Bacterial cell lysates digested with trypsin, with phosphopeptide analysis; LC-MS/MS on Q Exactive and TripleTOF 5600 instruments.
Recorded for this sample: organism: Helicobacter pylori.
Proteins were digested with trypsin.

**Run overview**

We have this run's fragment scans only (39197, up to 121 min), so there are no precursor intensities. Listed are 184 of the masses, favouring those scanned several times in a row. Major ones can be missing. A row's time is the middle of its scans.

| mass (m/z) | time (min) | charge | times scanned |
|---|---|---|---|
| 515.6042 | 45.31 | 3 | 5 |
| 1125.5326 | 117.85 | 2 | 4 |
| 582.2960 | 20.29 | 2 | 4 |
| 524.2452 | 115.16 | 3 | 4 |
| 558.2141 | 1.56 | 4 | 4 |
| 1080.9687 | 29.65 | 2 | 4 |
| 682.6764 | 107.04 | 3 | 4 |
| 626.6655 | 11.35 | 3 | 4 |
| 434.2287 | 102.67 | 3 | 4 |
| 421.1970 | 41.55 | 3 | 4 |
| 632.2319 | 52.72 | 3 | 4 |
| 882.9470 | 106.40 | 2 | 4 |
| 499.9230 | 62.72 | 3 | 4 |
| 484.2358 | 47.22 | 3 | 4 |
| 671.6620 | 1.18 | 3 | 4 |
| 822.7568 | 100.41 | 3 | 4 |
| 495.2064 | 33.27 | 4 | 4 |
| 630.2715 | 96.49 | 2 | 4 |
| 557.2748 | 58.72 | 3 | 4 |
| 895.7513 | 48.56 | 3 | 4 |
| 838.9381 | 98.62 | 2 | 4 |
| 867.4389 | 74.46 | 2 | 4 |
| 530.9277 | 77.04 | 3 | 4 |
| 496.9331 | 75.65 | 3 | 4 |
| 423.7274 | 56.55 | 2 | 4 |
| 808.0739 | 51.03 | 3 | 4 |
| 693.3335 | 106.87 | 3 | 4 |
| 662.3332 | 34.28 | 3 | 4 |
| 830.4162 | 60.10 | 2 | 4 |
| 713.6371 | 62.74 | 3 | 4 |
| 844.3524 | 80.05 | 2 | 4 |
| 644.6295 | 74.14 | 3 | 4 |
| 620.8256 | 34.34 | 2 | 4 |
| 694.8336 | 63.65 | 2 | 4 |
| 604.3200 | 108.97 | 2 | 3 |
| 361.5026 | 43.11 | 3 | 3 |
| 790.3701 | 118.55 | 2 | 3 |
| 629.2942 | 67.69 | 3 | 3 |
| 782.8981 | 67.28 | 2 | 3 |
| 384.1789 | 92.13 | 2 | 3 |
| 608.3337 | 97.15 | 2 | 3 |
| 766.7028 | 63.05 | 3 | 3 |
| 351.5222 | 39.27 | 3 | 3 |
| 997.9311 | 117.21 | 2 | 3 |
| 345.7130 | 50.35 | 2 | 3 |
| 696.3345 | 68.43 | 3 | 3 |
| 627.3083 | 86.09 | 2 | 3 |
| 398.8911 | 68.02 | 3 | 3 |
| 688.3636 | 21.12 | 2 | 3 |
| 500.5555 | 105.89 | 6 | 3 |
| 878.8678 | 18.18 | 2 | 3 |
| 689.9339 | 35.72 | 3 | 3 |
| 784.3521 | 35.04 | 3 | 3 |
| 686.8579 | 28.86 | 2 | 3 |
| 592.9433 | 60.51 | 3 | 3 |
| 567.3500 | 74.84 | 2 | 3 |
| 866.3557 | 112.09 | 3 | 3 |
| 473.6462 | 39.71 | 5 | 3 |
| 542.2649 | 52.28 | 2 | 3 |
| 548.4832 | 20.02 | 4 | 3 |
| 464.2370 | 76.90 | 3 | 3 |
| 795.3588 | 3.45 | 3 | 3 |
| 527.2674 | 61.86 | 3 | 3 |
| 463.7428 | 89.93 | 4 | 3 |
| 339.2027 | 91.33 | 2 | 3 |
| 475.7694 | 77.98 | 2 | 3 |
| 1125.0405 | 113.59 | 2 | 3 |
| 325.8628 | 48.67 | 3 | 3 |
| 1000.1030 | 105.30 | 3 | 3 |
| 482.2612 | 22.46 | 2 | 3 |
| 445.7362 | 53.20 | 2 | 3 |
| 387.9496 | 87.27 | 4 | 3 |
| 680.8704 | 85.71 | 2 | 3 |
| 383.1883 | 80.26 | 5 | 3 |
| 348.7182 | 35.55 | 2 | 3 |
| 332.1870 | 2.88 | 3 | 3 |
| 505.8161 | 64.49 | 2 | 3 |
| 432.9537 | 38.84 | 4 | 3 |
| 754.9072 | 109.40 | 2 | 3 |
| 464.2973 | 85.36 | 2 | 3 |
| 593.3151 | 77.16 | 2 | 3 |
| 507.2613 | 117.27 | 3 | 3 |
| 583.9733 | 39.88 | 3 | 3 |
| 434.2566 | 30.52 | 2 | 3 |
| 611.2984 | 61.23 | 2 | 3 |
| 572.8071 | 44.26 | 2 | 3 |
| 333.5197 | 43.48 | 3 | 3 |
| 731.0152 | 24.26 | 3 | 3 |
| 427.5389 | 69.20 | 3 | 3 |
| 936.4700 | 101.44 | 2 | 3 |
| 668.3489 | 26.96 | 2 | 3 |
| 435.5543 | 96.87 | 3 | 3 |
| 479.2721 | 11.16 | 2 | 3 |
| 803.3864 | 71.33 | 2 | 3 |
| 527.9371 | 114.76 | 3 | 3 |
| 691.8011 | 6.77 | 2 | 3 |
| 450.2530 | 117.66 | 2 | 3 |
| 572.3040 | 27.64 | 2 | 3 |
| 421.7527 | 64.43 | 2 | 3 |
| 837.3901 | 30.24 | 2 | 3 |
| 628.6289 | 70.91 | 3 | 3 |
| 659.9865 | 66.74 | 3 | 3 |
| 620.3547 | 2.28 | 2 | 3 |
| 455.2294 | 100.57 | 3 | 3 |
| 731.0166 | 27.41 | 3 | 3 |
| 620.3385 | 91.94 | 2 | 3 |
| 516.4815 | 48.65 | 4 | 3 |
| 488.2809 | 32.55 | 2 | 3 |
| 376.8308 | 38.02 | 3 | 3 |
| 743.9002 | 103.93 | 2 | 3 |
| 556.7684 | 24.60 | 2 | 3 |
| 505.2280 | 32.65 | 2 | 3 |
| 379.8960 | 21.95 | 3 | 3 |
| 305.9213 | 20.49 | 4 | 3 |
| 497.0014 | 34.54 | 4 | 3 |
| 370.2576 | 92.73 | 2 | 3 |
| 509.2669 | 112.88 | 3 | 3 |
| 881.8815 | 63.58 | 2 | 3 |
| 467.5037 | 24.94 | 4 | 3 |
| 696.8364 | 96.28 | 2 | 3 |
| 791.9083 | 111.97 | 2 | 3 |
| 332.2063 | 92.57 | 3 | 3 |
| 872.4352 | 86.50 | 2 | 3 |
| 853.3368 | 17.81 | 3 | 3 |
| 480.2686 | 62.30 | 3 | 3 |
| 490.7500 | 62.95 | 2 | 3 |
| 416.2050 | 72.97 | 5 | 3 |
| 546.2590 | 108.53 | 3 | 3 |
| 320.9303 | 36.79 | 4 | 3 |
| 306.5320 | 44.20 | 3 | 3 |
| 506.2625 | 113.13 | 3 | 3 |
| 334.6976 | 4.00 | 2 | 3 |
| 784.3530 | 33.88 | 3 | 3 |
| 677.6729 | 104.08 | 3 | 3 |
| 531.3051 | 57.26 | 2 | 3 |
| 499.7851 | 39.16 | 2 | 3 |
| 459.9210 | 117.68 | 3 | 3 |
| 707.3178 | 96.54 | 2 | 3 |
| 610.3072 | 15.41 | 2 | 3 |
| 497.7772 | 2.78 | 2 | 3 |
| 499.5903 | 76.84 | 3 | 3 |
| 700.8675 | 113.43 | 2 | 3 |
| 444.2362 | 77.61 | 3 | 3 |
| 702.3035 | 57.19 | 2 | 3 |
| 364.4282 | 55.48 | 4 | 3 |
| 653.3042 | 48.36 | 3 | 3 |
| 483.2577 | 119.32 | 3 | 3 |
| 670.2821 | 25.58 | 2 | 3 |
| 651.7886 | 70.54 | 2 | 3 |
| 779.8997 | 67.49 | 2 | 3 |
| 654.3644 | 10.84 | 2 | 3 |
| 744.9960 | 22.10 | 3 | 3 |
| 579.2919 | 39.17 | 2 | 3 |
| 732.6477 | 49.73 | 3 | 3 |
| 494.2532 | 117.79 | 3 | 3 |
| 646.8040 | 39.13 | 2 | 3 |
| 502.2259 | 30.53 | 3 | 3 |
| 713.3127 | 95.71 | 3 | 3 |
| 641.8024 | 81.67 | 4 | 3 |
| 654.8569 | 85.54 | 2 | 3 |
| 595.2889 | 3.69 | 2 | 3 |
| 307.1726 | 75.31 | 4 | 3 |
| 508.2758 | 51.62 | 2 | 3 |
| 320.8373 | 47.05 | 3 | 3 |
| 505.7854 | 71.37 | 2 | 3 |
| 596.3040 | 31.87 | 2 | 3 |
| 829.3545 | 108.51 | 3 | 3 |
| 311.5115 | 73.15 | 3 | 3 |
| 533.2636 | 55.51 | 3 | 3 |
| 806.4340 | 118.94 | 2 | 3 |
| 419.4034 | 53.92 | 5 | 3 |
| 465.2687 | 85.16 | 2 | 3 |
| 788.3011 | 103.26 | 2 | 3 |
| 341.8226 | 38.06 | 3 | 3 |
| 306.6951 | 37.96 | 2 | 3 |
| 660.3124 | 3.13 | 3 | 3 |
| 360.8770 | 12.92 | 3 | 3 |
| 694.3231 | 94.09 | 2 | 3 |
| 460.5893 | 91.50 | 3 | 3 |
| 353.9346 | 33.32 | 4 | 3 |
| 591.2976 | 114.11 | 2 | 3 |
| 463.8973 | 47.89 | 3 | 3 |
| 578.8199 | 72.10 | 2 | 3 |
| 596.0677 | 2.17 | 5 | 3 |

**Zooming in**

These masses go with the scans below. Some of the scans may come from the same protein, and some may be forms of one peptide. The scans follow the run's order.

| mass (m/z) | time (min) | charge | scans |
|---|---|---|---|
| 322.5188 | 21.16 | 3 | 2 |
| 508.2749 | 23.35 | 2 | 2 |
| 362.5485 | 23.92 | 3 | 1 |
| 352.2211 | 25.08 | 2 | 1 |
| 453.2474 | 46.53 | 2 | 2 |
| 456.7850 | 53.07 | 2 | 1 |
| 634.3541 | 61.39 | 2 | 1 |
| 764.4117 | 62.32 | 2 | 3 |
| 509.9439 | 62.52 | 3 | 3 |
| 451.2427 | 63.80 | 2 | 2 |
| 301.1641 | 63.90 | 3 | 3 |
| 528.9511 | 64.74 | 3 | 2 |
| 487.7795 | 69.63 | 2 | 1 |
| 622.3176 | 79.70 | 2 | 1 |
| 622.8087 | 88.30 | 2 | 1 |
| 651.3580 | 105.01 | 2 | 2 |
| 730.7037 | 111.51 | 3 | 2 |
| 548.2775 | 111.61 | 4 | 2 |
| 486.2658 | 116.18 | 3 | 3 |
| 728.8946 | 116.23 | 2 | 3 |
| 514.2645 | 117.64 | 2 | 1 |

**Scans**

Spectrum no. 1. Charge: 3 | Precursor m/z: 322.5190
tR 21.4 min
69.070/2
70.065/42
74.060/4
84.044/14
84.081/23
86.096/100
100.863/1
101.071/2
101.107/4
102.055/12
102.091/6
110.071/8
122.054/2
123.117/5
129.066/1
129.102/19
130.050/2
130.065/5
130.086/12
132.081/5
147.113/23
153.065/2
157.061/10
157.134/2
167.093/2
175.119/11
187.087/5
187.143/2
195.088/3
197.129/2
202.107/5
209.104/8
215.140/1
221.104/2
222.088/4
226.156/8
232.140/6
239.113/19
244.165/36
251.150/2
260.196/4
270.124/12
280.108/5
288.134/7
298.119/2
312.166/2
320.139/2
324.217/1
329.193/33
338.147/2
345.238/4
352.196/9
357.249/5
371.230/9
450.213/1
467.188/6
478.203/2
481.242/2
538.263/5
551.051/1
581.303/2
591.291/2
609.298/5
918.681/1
First choice: THLEGALPK
Confidence: 0.99
Protein: Fibronectin type III domain-containing protein (HGK51_03650, A0ABD7CEB1)
Peak assignments:
86.096: immonium L/I
70.065: immonium P
244.165: y2
147.113: y1
84.081: immonium K-NH3
239.113: b2
129.102: y1-H2O
84.044: immonium E-H2O
130.086: y1-NH3
102.055: immonium E
352.196: b3
110.071: immonium H
226.156: y2-H2O
609.298: b6
357.249: y3
538.263: b5
101.107: immonium K
74.060: y1(2+)
221.104: b2-H2O
581.303: a6
591.291: b6-H2O
101.071: int. GA-CO
481.242: b4
251.150: int. HL
129.066: int. GA

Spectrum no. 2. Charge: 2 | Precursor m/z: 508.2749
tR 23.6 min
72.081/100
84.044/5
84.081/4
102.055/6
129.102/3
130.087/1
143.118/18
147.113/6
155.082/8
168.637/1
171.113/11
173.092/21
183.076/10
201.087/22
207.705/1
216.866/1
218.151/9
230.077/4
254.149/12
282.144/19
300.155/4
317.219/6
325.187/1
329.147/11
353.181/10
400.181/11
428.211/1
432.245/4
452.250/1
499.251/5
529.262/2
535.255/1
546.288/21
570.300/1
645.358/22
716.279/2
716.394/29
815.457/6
First choice: EAVAVNDVAK
Confidence: 0.99
Protein: Small ribosomal subunit protein bS20 (rpsT, P56027)
Peak assignments:
72.081: immonium V
716.394: y7
201.087: b2
645.358: y6
173.092: a2
546.288: y5
282.144: b3-H2O
143.118: int. AV-CO
329.147: int. VND
171.113: int. AV
400.181: int. AVND
353.181: b4-H2O
183.076: b2-H2O
218.151: y2
317.219: y3
102.055: a1
147.113: y1
815.457: y8
84.044: immonium E-H2O
432.245: y4
300.155: b3
230.077: int. ND
84.081: immonium K-NH3
129.102: y1-H2O
529.262: y5-NH3
130.087: y1-NH3
428.211: int. VNDV
452.250: b5-H2O

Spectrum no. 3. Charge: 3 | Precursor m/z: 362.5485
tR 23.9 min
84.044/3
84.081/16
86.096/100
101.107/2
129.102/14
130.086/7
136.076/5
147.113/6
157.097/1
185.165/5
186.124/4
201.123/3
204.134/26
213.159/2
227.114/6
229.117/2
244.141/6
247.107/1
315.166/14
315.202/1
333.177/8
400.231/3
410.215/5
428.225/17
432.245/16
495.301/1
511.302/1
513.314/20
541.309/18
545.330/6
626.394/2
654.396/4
First choice: SRPSIIVEGK
Confidence: 0.99
Protein: Fibronectin type III domain-containing protein (HGK51_03650, A0ABD7CEB1)
Peak assignments:
86.096: immonium L/I
204.134: y2
513.314: a5
541.309: b5
428.225: b4
432.245: y4
84.081: immonium K-NH3
315.166: y3-H2O
129.102: y1-H2O
333.177: y3
130.086: y1-NH3
147.113: y1
545.330: y5
244.141: b2
227.114: b2-NH3
410.215: b4-H2O
185.165: int. IV-CO
186.124: y2-H2O
654.396: b6
201.123: int. SI
400.231: a4
84.044: immonium E-H2O
229.117: int. VE
626.394: a6
101.107: immonium K
213.159: int. IV

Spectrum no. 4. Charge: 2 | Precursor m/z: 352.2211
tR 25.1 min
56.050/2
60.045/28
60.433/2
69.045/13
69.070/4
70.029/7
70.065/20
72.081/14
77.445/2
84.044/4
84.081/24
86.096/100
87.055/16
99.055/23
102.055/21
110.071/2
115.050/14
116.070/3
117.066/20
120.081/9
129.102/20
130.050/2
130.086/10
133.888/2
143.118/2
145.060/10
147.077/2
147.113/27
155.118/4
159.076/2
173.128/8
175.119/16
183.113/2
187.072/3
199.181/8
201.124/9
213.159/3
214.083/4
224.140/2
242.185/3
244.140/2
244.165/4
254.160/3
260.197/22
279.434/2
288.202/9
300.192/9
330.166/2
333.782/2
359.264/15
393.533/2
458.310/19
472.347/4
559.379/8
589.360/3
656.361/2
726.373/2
First choice: GSSLVLK
Confidence: 0.85
Alternative assignments: anything else (prob. 0.15)
Protein: Alkylphosphonate utilization protein (C2R72_07670, A0A2T6P2L8)
Peak assignments:
86.096: immonium L/I
60.045: immonium S
147.113: y1
84.081: immonium K-NH3
260.197: y2
117.066: a2
129.102: y1-H2O
359.264: y3
72.081: immonium V
130.086: y1-NH3
145.060: b2
201.124: int. SL
300.192: int. SLV
559.379: y5
173.128: int. SL-CO
472.347: y4
214.083: b3-H2O
213.159: int. LV
242.185: y2-H2O
183.113: int. SL-H2O

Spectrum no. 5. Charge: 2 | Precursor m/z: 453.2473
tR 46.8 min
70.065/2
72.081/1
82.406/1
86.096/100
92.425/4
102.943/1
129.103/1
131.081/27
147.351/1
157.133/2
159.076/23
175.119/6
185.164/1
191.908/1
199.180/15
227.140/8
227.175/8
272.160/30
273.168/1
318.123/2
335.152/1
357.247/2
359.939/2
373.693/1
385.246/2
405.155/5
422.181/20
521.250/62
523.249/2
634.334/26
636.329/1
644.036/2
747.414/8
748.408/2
First choice: SALIVSC(cam)R
Confidence: 0.99
Protein: Large ribosomal subunit protein uL22 (rplV, P56047)
Peak assignments:
86.096: immonium L/I
521.250: y4
272.160: b3
131.081: a2
634.334: y5
159.076: b2
422.181: y3
199.180: int. LI-CO
747.414: y6
227.175: int. LI
175.119: y1
405.155: y3-NH3
318.123: y2-NH3
385.246: b4
357.247: a4
335.152: y2
72.081: immonium V

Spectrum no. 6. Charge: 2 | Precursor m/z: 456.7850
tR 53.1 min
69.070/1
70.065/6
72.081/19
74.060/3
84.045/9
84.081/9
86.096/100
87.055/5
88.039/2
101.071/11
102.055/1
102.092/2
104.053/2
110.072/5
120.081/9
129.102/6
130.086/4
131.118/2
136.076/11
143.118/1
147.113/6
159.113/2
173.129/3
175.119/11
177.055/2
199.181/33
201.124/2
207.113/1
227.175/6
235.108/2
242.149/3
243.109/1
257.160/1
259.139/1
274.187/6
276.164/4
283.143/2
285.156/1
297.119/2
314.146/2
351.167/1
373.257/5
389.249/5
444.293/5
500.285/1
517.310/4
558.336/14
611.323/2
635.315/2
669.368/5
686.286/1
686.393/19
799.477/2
First choice: LLQNAVVR
Confidence: 0.99
Protein: Lipopolysaccharide transport periplasmic protein LptA (lptA, A0ABD7CE80)
Peak assignments:
86.096: immonium L/I
199.181: a2
686.393: y6
72.081: immonium V
558.336: y5
175.119: y1
101.071: immonium Q
84.045: immonium Q-NH3
274.187: y2
227.175: b2
373.257: y3
444.293: y4
87.055: immonium N
669.368: y6-NH3
242.149: int. LQ
314.146: int. QNA
799.477: y7
243.109: int. QN
285.156: int. NAV
257.160: y2-NH3

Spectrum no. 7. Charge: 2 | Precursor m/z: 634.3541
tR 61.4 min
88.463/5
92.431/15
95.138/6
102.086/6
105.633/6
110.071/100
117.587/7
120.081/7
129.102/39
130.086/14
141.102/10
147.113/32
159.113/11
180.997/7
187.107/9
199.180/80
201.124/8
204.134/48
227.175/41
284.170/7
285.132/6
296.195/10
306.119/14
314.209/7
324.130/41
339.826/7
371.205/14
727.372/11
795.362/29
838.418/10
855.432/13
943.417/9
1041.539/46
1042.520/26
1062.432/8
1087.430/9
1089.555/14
First choice: ILSVQENISHK
Confidence: 0.50
Alternative assignments: LLSVQENISHK (prob. 0.50)
Protein: RNA pseudouridylate synthase (HGK51_04665, A0ABD7CCZ5) (or a close relative)
Peak assignments, assuming the first:
110.071: immonium H
199.180: a2
1041.539: y9
227.175: b2
129.102: y1-H2O
147.113: y1
371.205: y3
130.086: y1-NH3
855.432: y7
727.372: y6
159.113: int. SV-CO
296.195: b3-H2O
838.418: y7-NH3
187.107: int. SV
201.124: int. LS
284.170: y2
314.209: b3

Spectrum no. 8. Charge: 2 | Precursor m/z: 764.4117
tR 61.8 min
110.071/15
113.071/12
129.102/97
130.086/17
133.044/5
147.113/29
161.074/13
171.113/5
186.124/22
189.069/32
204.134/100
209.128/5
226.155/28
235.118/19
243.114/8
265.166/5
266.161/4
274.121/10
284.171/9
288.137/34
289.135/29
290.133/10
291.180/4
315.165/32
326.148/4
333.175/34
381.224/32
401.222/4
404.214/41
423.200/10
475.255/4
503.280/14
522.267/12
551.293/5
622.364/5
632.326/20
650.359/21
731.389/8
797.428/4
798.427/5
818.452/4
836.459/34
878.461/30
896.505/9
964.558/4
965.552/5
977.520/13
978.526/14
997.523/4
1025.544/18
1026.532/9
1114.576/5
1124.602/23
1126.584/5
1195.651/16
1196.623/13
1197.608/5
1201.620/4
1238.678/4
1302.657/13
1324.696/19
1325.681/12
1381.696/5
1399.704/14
First choice: KPTSHVFVEVAEGK
Confidence: 0.99
Protein: Large ribosomal subunit protein uL22 (rplV, P56047)
Peak assignments:
204.134: y2
129.102: y1-H2O
404.214: y4
333.175: y3
315.165: y3-H2O
878.461: y8
147.113: y1
226.155: b2
1124.602: b10
186.124: y2-H2O
650.359: b6
632.326: y6
1324.696: b12
1025.544: b9
130.086: y1-NH3
1195.651: b11
110.071: immonium H
503.280: y5
1399.704: y13
978.526: y9 iso1
977.520: y9
1302.657: y12
522.267: int. PTSHV
423.200: int. PTSH
896.505: b8
731.389: y7
551.293: b5
1114.576: y10
622.364: a6
209.128: b2-NH3
171.113: int. VA
1381.696: b13
1201.620: y11
326.148: int. TSH
475.255: int. VFVE
797.428: b7

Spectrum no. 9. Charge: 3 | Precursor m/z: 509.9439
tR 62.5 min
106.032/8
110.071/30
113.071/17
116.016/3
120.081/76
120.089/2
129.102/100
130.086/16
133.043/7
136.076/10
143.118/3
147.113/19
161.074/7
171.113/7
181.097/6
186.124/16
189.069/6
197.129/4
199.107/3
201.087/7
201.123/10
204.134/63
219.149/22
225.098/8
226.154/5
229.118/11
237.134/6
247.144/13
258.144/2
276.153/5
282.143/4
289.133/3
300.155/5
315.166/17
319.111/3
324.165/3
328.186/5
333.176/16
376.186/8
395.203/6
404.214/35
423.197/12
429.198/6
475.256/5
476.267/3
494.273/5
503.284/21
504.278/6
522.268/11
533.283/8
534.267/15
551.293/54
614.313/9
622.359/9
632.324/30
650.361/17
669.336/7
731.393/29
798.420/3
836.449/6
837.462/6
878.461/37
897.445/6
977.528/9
The same neutral mass as scan 8, in a different charge state. Shared peaks include that scan's y2, y3, y4, y5, y6, y7, y8 and y9.
First choice: KPTSHVFVEVAEGK
Confidence: 0.99
Protein: Large ribosomal subunit protein uL22 (rplV, P56047)
Peak assignments:
129.102: y1-H2O
120.081: immonium F
204.134: y2
551.293: b5
878.461: y8
404.214: y4
632.324: y6
110.071: immonium H
731.393: y7
219.149: int. VF-CO
503.284: y5
147.113: y1
650.361: b6
315.166: y3-H2O
333.176: y3
130.086: y1-NH3
186.124: y2-H2O
534.267: b5-NH3
247.144: int. VF
423.197: int. PTSH
229.118: int. VE
522.268: int. PTSHV
201.123: int. VE-CO
614.313: y6-H2O
977.528: y9
376.186: int. FVE
533.283: b5-H2O
225.098: int. SH
171.113: int. VA
201.087: int. AE
669.336: int. PTSHVF
237.134: int. HV
429.198: int. EVAE
276.153: b5(2+)
328.186: int. VEV
475.256: int. VFVE
226.154: b2
300.155: int. EVA
282.143: int. EVA-H2O
143.118: int. VA-CO
324.165: int. SHV
199.107: b4-NH3(2+)

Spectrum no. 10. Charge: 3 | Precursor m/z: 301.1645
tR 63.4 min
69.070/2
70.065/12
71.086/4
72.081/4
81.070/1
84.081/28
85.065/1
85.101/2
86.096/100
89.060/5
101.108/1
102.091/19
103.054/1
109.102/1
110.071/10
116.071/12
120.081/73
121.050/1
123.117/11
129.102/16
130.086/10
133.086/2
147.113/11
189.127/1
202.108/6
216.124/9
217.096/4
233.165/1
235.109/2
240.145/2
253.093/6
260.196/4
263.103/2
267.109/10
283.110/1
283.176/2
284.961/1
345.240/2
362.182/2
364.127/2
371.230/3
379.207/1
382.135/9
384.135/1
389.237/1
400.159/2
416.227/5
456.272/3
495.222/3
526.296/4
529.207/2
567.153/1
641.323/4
First choice: LFDHELK
Confidence: 0.98
Protein: Uncharacterized protein (AM496_04495, A0ABD4B5Y1)
Peak assignments:
86.096: immonium L/I
120.081: immonium F
84.081: immonium K-NH3
129.102: y1-H2O
147.113: y1
110.071: immonium H
267.109: int. HE
130.086: y1-NH3
382.135: int. DHE
253.093: int. DH
641.323: y5
526.296: y4
260.196: y2
371.230: y3-H2O
235.109: int. FD-CO
263.103: int. FD
400.159: int. FDH
389.237: y3
233.165: a2
101.108: immonium K

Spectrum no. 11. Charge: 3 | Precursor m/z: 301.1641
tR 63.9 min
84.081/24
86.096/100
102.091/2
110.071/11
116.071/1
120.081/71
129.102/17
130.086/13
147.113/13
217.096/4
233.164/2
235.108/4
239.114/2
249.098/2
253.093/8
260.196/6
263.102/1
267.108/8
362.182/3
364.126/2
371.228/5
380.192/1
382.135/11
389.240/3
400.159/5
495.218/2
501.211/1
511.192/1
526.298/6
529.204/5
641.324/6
Same precursor as scan 10. Shared peaks include that scan's y1, y2, y3, y4 and y5.
First choice: LFDHELK
Confidence: 0.99
Protein: Uncharacterized protein (AM496_04495, A0ABD4B5Y1)
Peak assignments:
86.096: immonium L/I
120.081: immonium F
84.081: immonium K-NH3
129.102: y1-H2O
130.086: y1-NH3
147.113: y1
382.135: int. DHE
110.071: immonium H
253.093: int. DH
267.108: int. HE
526.298: y4
641.324: y5
260.196: y2
400.159: int. FDH
371.228: y3-H2O
529.204: int. FDHE
235.108: int. FD-CO
389.240: y3
362.182: int. HEL-H2O
495.218: int. DHEL
239.114: int. HE-CO
364.126: int. DHE-H2O
233.164: a2
249.098: int. HE-H2O
380.192: int. HEL
263.102: int. FD

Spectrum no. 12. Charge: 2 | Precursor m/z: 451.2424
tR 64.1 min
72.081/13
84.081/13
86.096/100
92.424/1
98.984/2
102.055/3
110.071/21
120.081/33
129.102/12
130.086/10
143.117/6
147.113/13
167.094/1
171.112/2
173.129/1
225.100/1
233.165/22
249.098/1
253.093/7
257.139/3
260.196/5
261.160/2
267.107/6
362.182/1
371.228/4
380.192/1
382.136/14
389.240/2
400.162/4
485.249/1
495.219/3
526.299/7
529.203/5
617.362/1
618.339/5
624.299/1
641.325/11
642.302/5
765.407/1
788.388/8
The same neutral mass as scan 11, in a different charge state and at about the same time. The peaks in common include that scan's y1, y2, y3, y4 and y5.
First choice: LFDHELK
Confidence: 0.99
Protein: Uncharacterized protein (AM496_04495, A0ABD4B5Y1)
Peak assignments:
86.096: immonium L/I
120.081: immonium F
233.165: a2
110.071: immonium H
382.136: int. DHE
84.081: immonium K-NH3
147.113: y1
129.102: y1-H2O
641.325: y5
130.086: y1-NH3
788.388: y6
526.299: y4
253.093: int. DH
267.107: int. HE
529.203: int. FDHE
260.196: y2
371.228: y3-H2O
400.162: int. FDH
495.219: int. DHEL
102.055: immonium E
389.240: y3
261.160: b2
362.182: int. HEL-H2O
380.192: int. HEL
624.299: y5-NH3
249.098: int. HE-H2O
225.100: int. DH-CO

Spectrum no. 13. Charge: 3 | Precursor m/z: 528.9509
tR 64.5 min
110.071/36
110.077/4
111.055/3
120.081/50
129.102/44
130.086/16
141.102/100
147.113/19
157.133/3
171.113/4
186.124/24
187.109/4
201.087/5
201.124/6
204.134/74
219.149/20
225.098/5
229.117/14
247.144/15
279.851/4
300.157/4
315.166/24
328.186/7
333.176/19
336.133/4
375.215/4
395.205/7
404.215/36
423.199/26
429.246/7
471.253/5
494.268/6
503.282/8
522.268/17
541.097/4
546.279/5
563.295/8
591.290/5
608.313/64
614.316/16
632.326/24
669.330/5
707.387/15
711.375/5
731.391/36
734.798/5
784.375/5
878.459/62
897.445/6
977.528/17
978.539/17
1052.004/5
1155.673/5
Against scan 9, the neutral mass is about 57.02 Da heavier. The peaks in common include scan 9's y2, y3, y4, y5, y6, y7, y8 and y9. Shifted by that mass: scan 9's b5 to 608.313, b6 to 707.387.
First choice: (cam)-KPTSHVFVEVAEGK
Confidence: 0.75
Alternative assignments: K(cam)PTSHVFVEVAEGK (prob. 0.05); KPTSH(cam)VFVEVAEGK (prob. 0.05); anything else (prob. 0.15)
Protein: Large ribosomal subunit protein uL22 (rplV, P56047)
Peak assignments, assuming the first:
204.134: y2
608.313: b5
878.459: y8
120.081: immonium F
129.102: y1-H2O
110.071: immonium H
731.391: y7
404.215: y4
423.199: int. PTSH
315.166: y3-H2O
186.124: b1
632.326: y6
219.149: int. VF-CO
333.176: y3
147.113: y1
522.268: int. PTSHV
978.539: y9 iso1
977.528: y9
614.316: y6-H2O
130.086: y1-NH3
707.387: b6
247.144: int. VF
229.117: int. VE
503.282: y5
328.186: int. VEV
201.124: int. VE-CO
225.098: int. SH
201.087: int. AE
471.253: b4
591.290: b5-NH3
187.109: y2-NH3
300.157: int. EVA
171.113: int. VA

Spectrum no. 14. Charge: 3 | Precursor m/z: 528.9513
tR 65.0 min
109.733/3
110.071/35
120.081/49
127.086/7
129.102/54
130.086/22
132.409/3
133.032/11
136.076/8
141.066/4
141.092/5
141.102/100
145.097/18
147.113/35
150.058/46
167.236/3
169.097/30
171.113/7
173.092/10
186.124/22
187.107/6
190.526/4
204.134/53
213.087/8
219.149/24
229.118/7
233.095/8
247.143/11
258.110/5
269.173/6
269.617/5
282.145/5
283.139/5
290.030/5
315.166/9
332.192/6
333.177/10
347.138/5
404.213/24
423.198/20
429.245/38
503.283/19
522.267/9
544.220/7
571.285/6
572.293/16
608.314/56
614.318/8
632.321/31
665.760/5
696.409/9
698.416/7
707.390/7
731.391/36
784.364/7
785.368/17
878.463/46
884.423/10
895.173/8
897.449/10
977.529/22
Compared with scan 9, this peptide measures about 57.02 Da heavier. The peaks in common include scan 9's y2, y3, y4, y5, y6, y7, y8 and y9. Shifted by that mass: that scan's b5 to 608.314, b6 to 707.390.
First choice: (cam)-KPTSHVFVEVAEGK
Confidence: 0.75
Alternative assignments: K(cam)PTSHVFVEVAEGK (prob. 0.05); anything else (prob. 0.20)
Protein: Large ribosomal subunit protein uL22 (rplV, P56047)
Peak assignments, assuming the first:
608.314: b5
129.102: y1-H2O
204.134: y2
120.081: immonium F
878.463: y8
731.391: y7
110.071: immonium H
147.113: y1
632.321: y6
219.149: int. VF-CO
404.213: y4
130.086: y1-NH3
977.529: y9
186.124: b1
423.198: int. PTSH
503.283: y5
247.143: int. VF
333.177: y3
522.267: int. PTSHV
315.166: y3-H2O
614.318: y6-H2O
229.118: int. VE
707.390: b6
171.113: int. VA
187.107: y2-NH3
258.110: int. AEG

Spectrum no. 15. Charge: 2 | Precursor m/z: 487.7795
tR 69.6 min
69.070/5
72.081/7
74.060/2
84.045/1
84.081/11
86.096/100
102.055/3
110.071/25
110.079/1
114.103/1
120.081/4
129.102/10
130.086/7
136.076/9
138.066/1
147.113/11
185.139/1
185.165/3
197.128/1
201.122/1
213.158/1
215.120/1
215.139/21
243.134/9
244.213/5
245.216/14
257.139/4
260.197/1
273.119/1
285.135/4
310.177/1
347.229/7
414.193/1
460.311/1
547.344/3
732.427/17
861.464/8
First choice: IEGQSLSLK
Confidence: 0.99
Protein: Alkylphosphonate utilization protein (C2R72_07670, A0A2T6P2L8)
Peak assignments:
86.096: immonium L/I
215.139: a2
732.427: y7
84.081: immonium K-NH3
147.113: y1
129.102: y1-H2O
243.134: b2
861.464: y8
130.086: y1-NH3
347.229: y3
102.055: immonium E
547.344: y5
273.119: int. GQS
201.122: int. SL
84.045: immonium E-H2O
260.197: y2
460.311: y4

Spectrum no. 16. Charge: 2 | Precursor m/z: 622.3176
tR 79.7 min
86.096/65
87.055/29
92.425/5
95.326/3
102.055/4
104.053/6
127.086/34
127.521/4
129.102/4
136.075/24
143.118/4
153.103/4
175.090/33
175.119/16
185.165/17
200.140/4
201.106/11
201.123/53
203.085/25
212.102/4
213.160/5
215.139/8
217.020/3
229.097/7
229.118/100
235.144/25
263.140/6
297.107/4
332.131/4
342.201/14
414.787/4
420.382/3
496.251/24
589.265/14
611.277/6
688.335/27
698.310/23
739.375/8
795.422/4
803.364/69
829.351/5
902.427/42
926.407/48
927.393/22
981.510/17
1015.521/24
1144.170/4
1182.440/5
First choice: VEIVDVNNGER
Confidence: 0.99
Protein: Aspartate 1-decarboxylase (panD, A0AAW9KWT1)
Peak assignments:
229.118: b2
803.364: y7
86.096: immonium L/I
201.123: a2
902.427: y8
87.055: immonium N
688.335: y6
1015.521: y9
185.165: int. IV-CO
175.119: y1
342.201: b3
589.265: y5
213.160: int. IV
102.055: immonium E
Probable second peptide in the scan: AMNPMSDGYTR (2+, m/z 621.77): b2 203.085, y4 496.251, y5 611.277, y6 698.310, y7 829.351, y8 926.407

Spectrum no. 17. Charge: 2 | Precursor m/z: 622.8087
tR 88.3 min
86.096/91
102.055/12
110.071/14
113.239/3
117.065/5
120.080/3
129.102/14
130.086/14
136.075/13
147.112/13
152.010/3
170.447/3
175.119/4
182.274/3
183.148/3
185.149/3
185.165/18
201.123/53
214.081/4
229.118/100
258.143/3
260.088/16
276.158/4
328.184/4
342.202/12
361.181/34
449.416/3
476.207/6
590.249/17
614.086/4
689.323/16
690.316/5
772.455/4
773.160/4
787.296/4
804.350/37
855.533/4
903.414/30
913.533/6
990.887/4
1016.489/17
Compared with scan 16, the neutral mass is about 0.98 Da heavier. Shared peaks include scan 16's b2, b3 and y1. Shifted by that mass: scan 16's y5 to 590.249, y6 to 689.323, y7 to 804.350, y8 to 903.414, y9 to 1016.489.
First choice: VEIVDVNN(deam)GER
Confidence: 0.99
Protein: Aspartate 1-decarboxylase (panD, A0AAW9KWT1)
Peak assignments:
229.118: b2
86.096: immonium L/I
201.123: a2
804.350: y7
361.181: y3
903.414: y8
590.249: y5
1016.489: y9
689.323: y6
102.055: immonium E
342.202: b3
476.207: y4
175.119: y1
328.184: int. IVD

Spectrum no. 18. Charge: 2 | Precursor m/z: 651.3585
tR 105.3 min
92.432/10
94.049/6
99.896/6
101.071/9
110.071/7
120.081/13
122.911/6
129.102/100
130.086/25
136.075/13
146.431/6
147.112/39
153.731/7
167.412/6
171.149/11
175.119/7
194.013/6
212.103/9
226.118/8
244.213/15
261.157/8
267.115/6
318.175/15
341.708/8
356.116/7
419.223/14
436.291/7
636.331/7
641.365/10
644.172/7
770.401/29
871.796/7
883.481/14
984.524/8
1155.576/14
First choice: ERELLEITGNK
Confidence: 0.99
Protein: Lipopolysaccharide transport periplasmic protein LptA (lptA, A0ABD7CE80)
Peak assignments:
129.102: y1-H2O
147.112: y1
770.401: b6
130.086: y1-NH3
318.175: y3
419.223: y4
883.481: b7
641.365: b5
261.157: y2
984.524: b8

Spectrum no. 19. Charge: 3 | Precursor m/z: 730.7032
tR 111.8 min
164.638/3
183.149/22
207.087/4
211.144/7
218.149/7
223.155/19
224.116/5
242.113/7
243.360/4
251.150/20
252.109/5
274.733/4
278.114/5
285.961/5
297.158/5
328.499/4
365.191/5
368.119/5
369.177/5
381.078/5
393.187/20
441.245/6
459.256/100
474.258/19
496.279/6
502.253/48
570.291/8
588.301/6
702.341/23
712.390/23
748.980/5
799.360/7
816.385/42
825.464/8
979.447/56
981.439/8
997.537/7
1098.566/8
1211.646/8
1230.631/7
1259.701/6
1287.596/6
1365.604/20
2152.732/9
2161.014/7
First choice: HINHPIIGDTLYNNEPGSAK
Confidence: 0.99
Protein: RNA pseudouridylate synthase (HGK51_04665, A0ABD7CCZ5)
Peak assignments:
459.256: y5
979.447: y9
502.253: b4
816.385: y8
712.390: b6
702.341: y7
183.149: int. PI-CO
1365.604: y13
251.150: b2
223.155: a2
474.258: a4
570.291: y6-H2O
1098.566: b10
825.464: b7
1211.646: b11
218.149: y2
211.144: int. PI
799.360: y8-NH3
242.113: int. PGS
997.537: b9
441.245: y5-H2O
496.279: int. PIIGD
588.301: y6
278.114: int. YN
252.109: int. NH
224.116: int. NH-CO
365.191: b3

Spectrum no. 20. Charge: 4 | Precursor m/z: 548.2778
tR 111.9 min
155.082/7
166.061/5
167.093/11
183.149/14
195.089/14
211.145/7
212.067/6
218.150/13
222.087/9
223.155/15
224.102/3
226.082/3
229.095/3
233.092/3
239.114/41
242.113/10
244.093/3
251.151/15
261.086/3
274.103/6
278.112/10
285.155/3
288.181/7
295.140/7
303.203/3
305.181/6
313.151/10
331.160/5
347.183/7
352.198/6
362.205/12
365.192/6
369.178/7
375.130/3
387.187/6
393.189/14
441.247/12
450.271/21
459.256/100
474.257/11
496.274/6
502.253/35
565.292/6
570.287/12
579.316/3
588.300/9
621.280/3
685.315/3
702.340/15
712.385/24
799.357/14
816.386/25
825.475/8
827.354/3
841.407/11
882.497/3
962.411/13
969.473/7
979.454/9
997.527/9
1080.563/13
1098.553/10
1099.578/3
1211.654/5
Same neutral mass as scan 19, in a different charge state and at about the same time. Shared peaks include scan 19's b9, b11, y2, y5, y6, y7, y8 and y9.
First choice: HINHPIIGDTLYNNEPGSAK
Confidence: 0.99
Protein: RNA pseudouridylate synthase (HGK51_04665, A0ABD7CCZ5)
Peak assignments:
459.256: y5
502.253: b4
816.386: y8
712.385: b6
251.151: b2
702.340: y7
223.155: a2
183.149: int. PI-CO
799.357: y8-NH3
962.411: y9-NH3
218.150: y2
1080.563: b10-H2O
570.287: y6-H2O
441.247: y5-H2O
362.205: y4
474.257: a4
313.151: int. PGSA
242.113: int. PGS
278.112: int. YN
979.454: y9
997.527: b9
588.300: y6
825.475: b7
347.183: b3-H2O
155.082: int. PG
211.145: int. PI
305.181: y3
496.274: int. PIIGD
387.187: int. IGDT
365.192: b3
274.103: int. GDT
1211.654: b11
226.082: int. NE-H2O
229.095: int. NN
244.093: int. NE
224.102: int. PGS-H2O
882.497: b8
685.315: y7-NH3

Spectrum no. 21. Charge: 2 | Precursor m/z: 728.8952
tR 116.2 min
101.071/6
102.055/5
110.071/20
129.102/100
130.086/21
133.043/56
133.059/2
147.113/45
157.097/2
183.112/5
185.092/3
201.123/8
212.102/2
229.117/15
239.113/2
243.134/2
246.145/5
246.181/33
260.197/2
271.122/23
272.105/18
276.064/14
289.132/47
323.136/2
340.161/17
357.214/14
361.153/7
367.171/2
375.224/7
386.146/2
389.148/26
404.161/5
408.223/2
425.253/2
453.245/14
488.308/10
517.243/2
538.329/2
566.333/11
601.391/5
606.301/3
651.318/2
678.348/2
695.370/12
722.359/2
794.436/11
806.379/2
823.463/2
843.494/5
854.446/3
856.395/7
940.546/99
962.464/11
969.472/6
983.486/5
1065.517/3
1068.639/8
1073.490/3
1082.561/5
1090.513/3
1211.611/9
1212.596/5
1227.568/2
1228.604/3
First choice: LDC(cam)KPNQLLEVK
Confidence: 0.99
Protein: Uncharacterized protein (AM496_04495, A0ABD4B5Y1)
Peak assignments:
129.102: y1-H2O
940.546: y8
133.043: immonium C(cam)
289.132: int. C(cam)K
147.113: y1
246.181: y2
389.148: b3
130.086: y1-NH3
340.161: int. PNQ
229.117: b2
276.064: int. DC(cam)
453.245: int. PNQL
357.214: y3-H2O
695.370: int. PNQLLE
488.308: y4
1211.611: b10
1068.639: y9
201.123: a2
375.224: y3
361.153: a3
856.395: b7
969.472: b8
101.071: immonium Q
601.391: y5
404.161: int. DC(cam)K
102.055: immonium E
843.494: y7
1082.561: b9
606.301: b10(2+)
243.134: int. LE
212.102: int. PN
517.243: b4

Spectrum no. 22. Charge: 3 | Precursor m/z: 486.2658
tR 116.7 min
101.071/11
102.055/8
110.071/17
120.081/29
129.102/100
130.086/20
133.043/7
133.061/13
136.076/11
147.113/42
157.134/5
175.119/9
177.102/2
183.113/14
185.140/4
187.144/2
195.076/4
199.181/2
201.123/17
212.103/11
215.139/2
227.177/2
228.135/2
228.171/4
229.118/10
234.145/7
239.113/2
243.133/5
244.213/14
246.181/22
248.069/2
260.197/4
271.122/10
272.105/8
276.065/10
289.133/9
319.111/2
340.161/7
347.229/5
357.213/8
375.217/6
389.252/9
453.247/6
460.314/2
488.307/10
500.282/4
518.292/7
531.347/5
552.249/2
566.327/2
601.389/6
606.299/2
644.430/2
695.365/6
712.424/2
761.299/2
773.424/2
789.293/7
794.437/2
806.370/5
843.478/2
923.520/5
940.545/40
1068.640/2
The same neutral mass as scan 21, at another charge and at about the same time. The peaks in common include that scan's b2, y1, y2, y4, y5, y8 and y9.
First choice: LDC(cam)KPNQLLEVK
Confidence: 0.99
Protein: Uncharacterized protein (AM496_04495, A0ABD4B5Y1)
Peak assignments:
129.102: y1-H2O
147.113: y1
940.545: y8
246.181: y2
130.086: y1-NH3
201.123: a2
101.071: immonium Q
229.118: b2
488.307: y4
357.213: y3-H2O
102.055: immonium E
340.161: int. PNQ
133.043: immonium C(cam)
453.247: int. PNQL
601.389: y5
923.520: y8-NH3
228.171: y2-H2O
566.327: int. PNQLL
1068.640: y9
712.424: y6-NH3

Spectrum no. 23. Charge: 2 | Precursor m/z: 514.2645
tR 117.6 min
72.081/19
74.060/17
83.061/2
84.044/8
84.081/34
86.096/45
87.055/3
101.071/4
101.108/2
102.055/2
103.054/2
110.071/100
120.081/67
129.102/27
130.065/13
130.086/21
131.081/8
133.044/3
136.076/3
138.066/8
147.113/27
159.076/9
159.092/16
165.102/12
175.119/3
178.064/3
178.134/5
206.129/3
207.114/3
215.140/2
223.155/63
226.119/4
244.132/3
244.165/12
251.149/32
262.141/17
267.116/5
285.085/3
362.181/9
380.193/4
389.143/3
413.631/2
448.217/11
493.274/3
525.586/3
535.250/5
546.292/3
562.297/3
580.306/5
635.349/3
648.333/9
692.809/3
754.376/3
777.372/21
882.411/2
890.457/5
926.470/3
First choice: HIELSWDK
Confidence: 0.99
Protein: Fibronectin type III domain-containing protein (HGK51_03650, A0ABD7CEB1)
Peak assignments:
110.071: immonium H
223.155: a2
86.096: immonium L/I
84.081: immonium K-NH3
251.149: b2
129.102: y1-H2O
147.113: y1
777.372: y6
130.086: y1-NH3
262.141: y2
159.092: immonium W
448.217: y3
362.181: b3-H2O
648.333: y5
84.044: immonium E-H2O
890.457: y7
535.250: y4
580.306: b5
380.193: b3
562.297: b5-H2O
389.143: int. SWD
244.132: y2-H2O
493.274: b4
101.108: immonium K
102.055: immonium E

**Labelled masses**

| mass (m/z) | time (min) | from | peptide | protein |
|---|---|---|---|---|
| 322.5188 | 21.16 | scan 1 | THLEGALPK | Fibronectin type III domain-containing protein (A0ABD7CEB1) |
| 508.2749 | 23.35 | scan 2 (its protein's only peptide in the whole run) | EAVAVNDVAK | rpsT (rests on one peptide) |
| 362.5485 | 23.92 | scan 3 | SRPSIIVEGK | Fibronectin type III domain-containing protein (A0ABD7CEB1) |
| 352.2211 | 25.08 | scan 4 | GSSLVLK | Alkylphosphonate utilization protein (A0A2T6P2L8) |
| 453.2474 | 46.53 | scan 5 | SALIVSC(cam)R | rplV |
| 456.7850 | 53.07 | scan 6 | LLQNAVVR | lptA |
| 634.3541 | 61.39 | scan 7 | ILSVQENISHK (I or L uncertain) | RNA pseudouridylate synthase (A0ABD7CCZ5) (or a close relative) |
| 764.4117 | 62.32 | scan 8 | KPTSHVFVEVAEGK | rplV |
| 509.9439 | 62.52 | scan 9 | KPTSHVFVEVAEGK | rplV |
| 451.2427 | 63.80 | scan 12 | LFDHELK | Uncharacterized protein (A0ABD4B5Y1) |
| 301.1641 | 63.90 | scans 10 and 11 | LFDHELK | Uncharacterized protein (A0ABD4B5Y1) |
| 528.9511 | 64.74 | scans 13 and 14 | (cam)-KPTSHVFVEVAEGK (site uncertain) | rplV |
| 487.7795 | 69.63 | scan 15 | IEGQSLSLK | Alkylphosphonate utilization protein (A0A2T6P2L8) |
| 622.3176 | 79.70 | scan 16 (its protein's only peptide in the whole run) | VEIVDVNNGER | panD (rests on one peptide) |
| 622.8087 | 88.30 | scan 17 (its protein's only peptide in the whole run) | VEIVDVNN(deam)GER | panD (rests on one peptide) |
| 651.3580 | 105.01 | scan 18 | ERELLEITGNK | lptA |
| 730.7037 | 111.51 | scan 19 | HINHPIIGDTLYNNEPGSAK | RNA pseudouridylate synthase (A0ABD7CCZ5) |
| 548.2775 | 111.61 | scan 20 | HINHPIIGDTLYNNEPGSAK | RNA pseudouridylate synthase (A0ABD7CCZ5) |
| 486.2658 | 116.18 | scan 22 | LDC(cam)KPNQLLEVK | Uncharacterized protein (A0ABD4B5Y1) |
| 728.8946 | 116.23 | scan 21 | LDC(cam)KPNQLLEVK | Uncharacterized protein (A0ABD4B5Y1) |
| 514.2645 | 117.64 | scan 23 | HIELSWDK | Fibronectin type III domain-containing protein (A0ABD7CEB1) |

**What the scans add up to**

- Scans 1, 3 and 23: 3 peptides of Fibronectin type III domain-containing protein (HGK51_03650, A0ABD7CEB1). These scans cover residues 217-226, 246-253 and 306-314 of its 415 residues.
- Scans 4 and 15: 2 peptides of Alkylphosphonate utilization protein (C2R72_07670, A0A2T6P2L8). These scans cover residues 67-73 and 94-102 of its 109 residues.
- Scans 5, 8, 9, 13 and 14: 2 peptides of Large ribosomal subunit protein uL22 (rplV, P56047). These scans cover residues 63-70 and 93-106 of its 122 residues.
- Scans 6 and 18: 2 peptides of Lipopolysaccharide transport periplasmic protein LptA (lptA, A0ABD7CE80). These scans cover residues 30-40 and 119-126 of its 185 residues.
- Scans 7, 19 and 20: 2 peptides of RNA pseudouridylate synthase (HGK51_04665, A0ABD7CCZ5). These scans cover residues 7-17 and 197-216 of its 242 residues. 1 of the peptides could also come from a close relative.
- Scans 10, 11, 12, 21 and 22: 2 peptides of Uncharacterized protein (AM496_04495, A0ABD4B5Y1). These scans cover residues 87-93 and 102-113 of its 127 residues.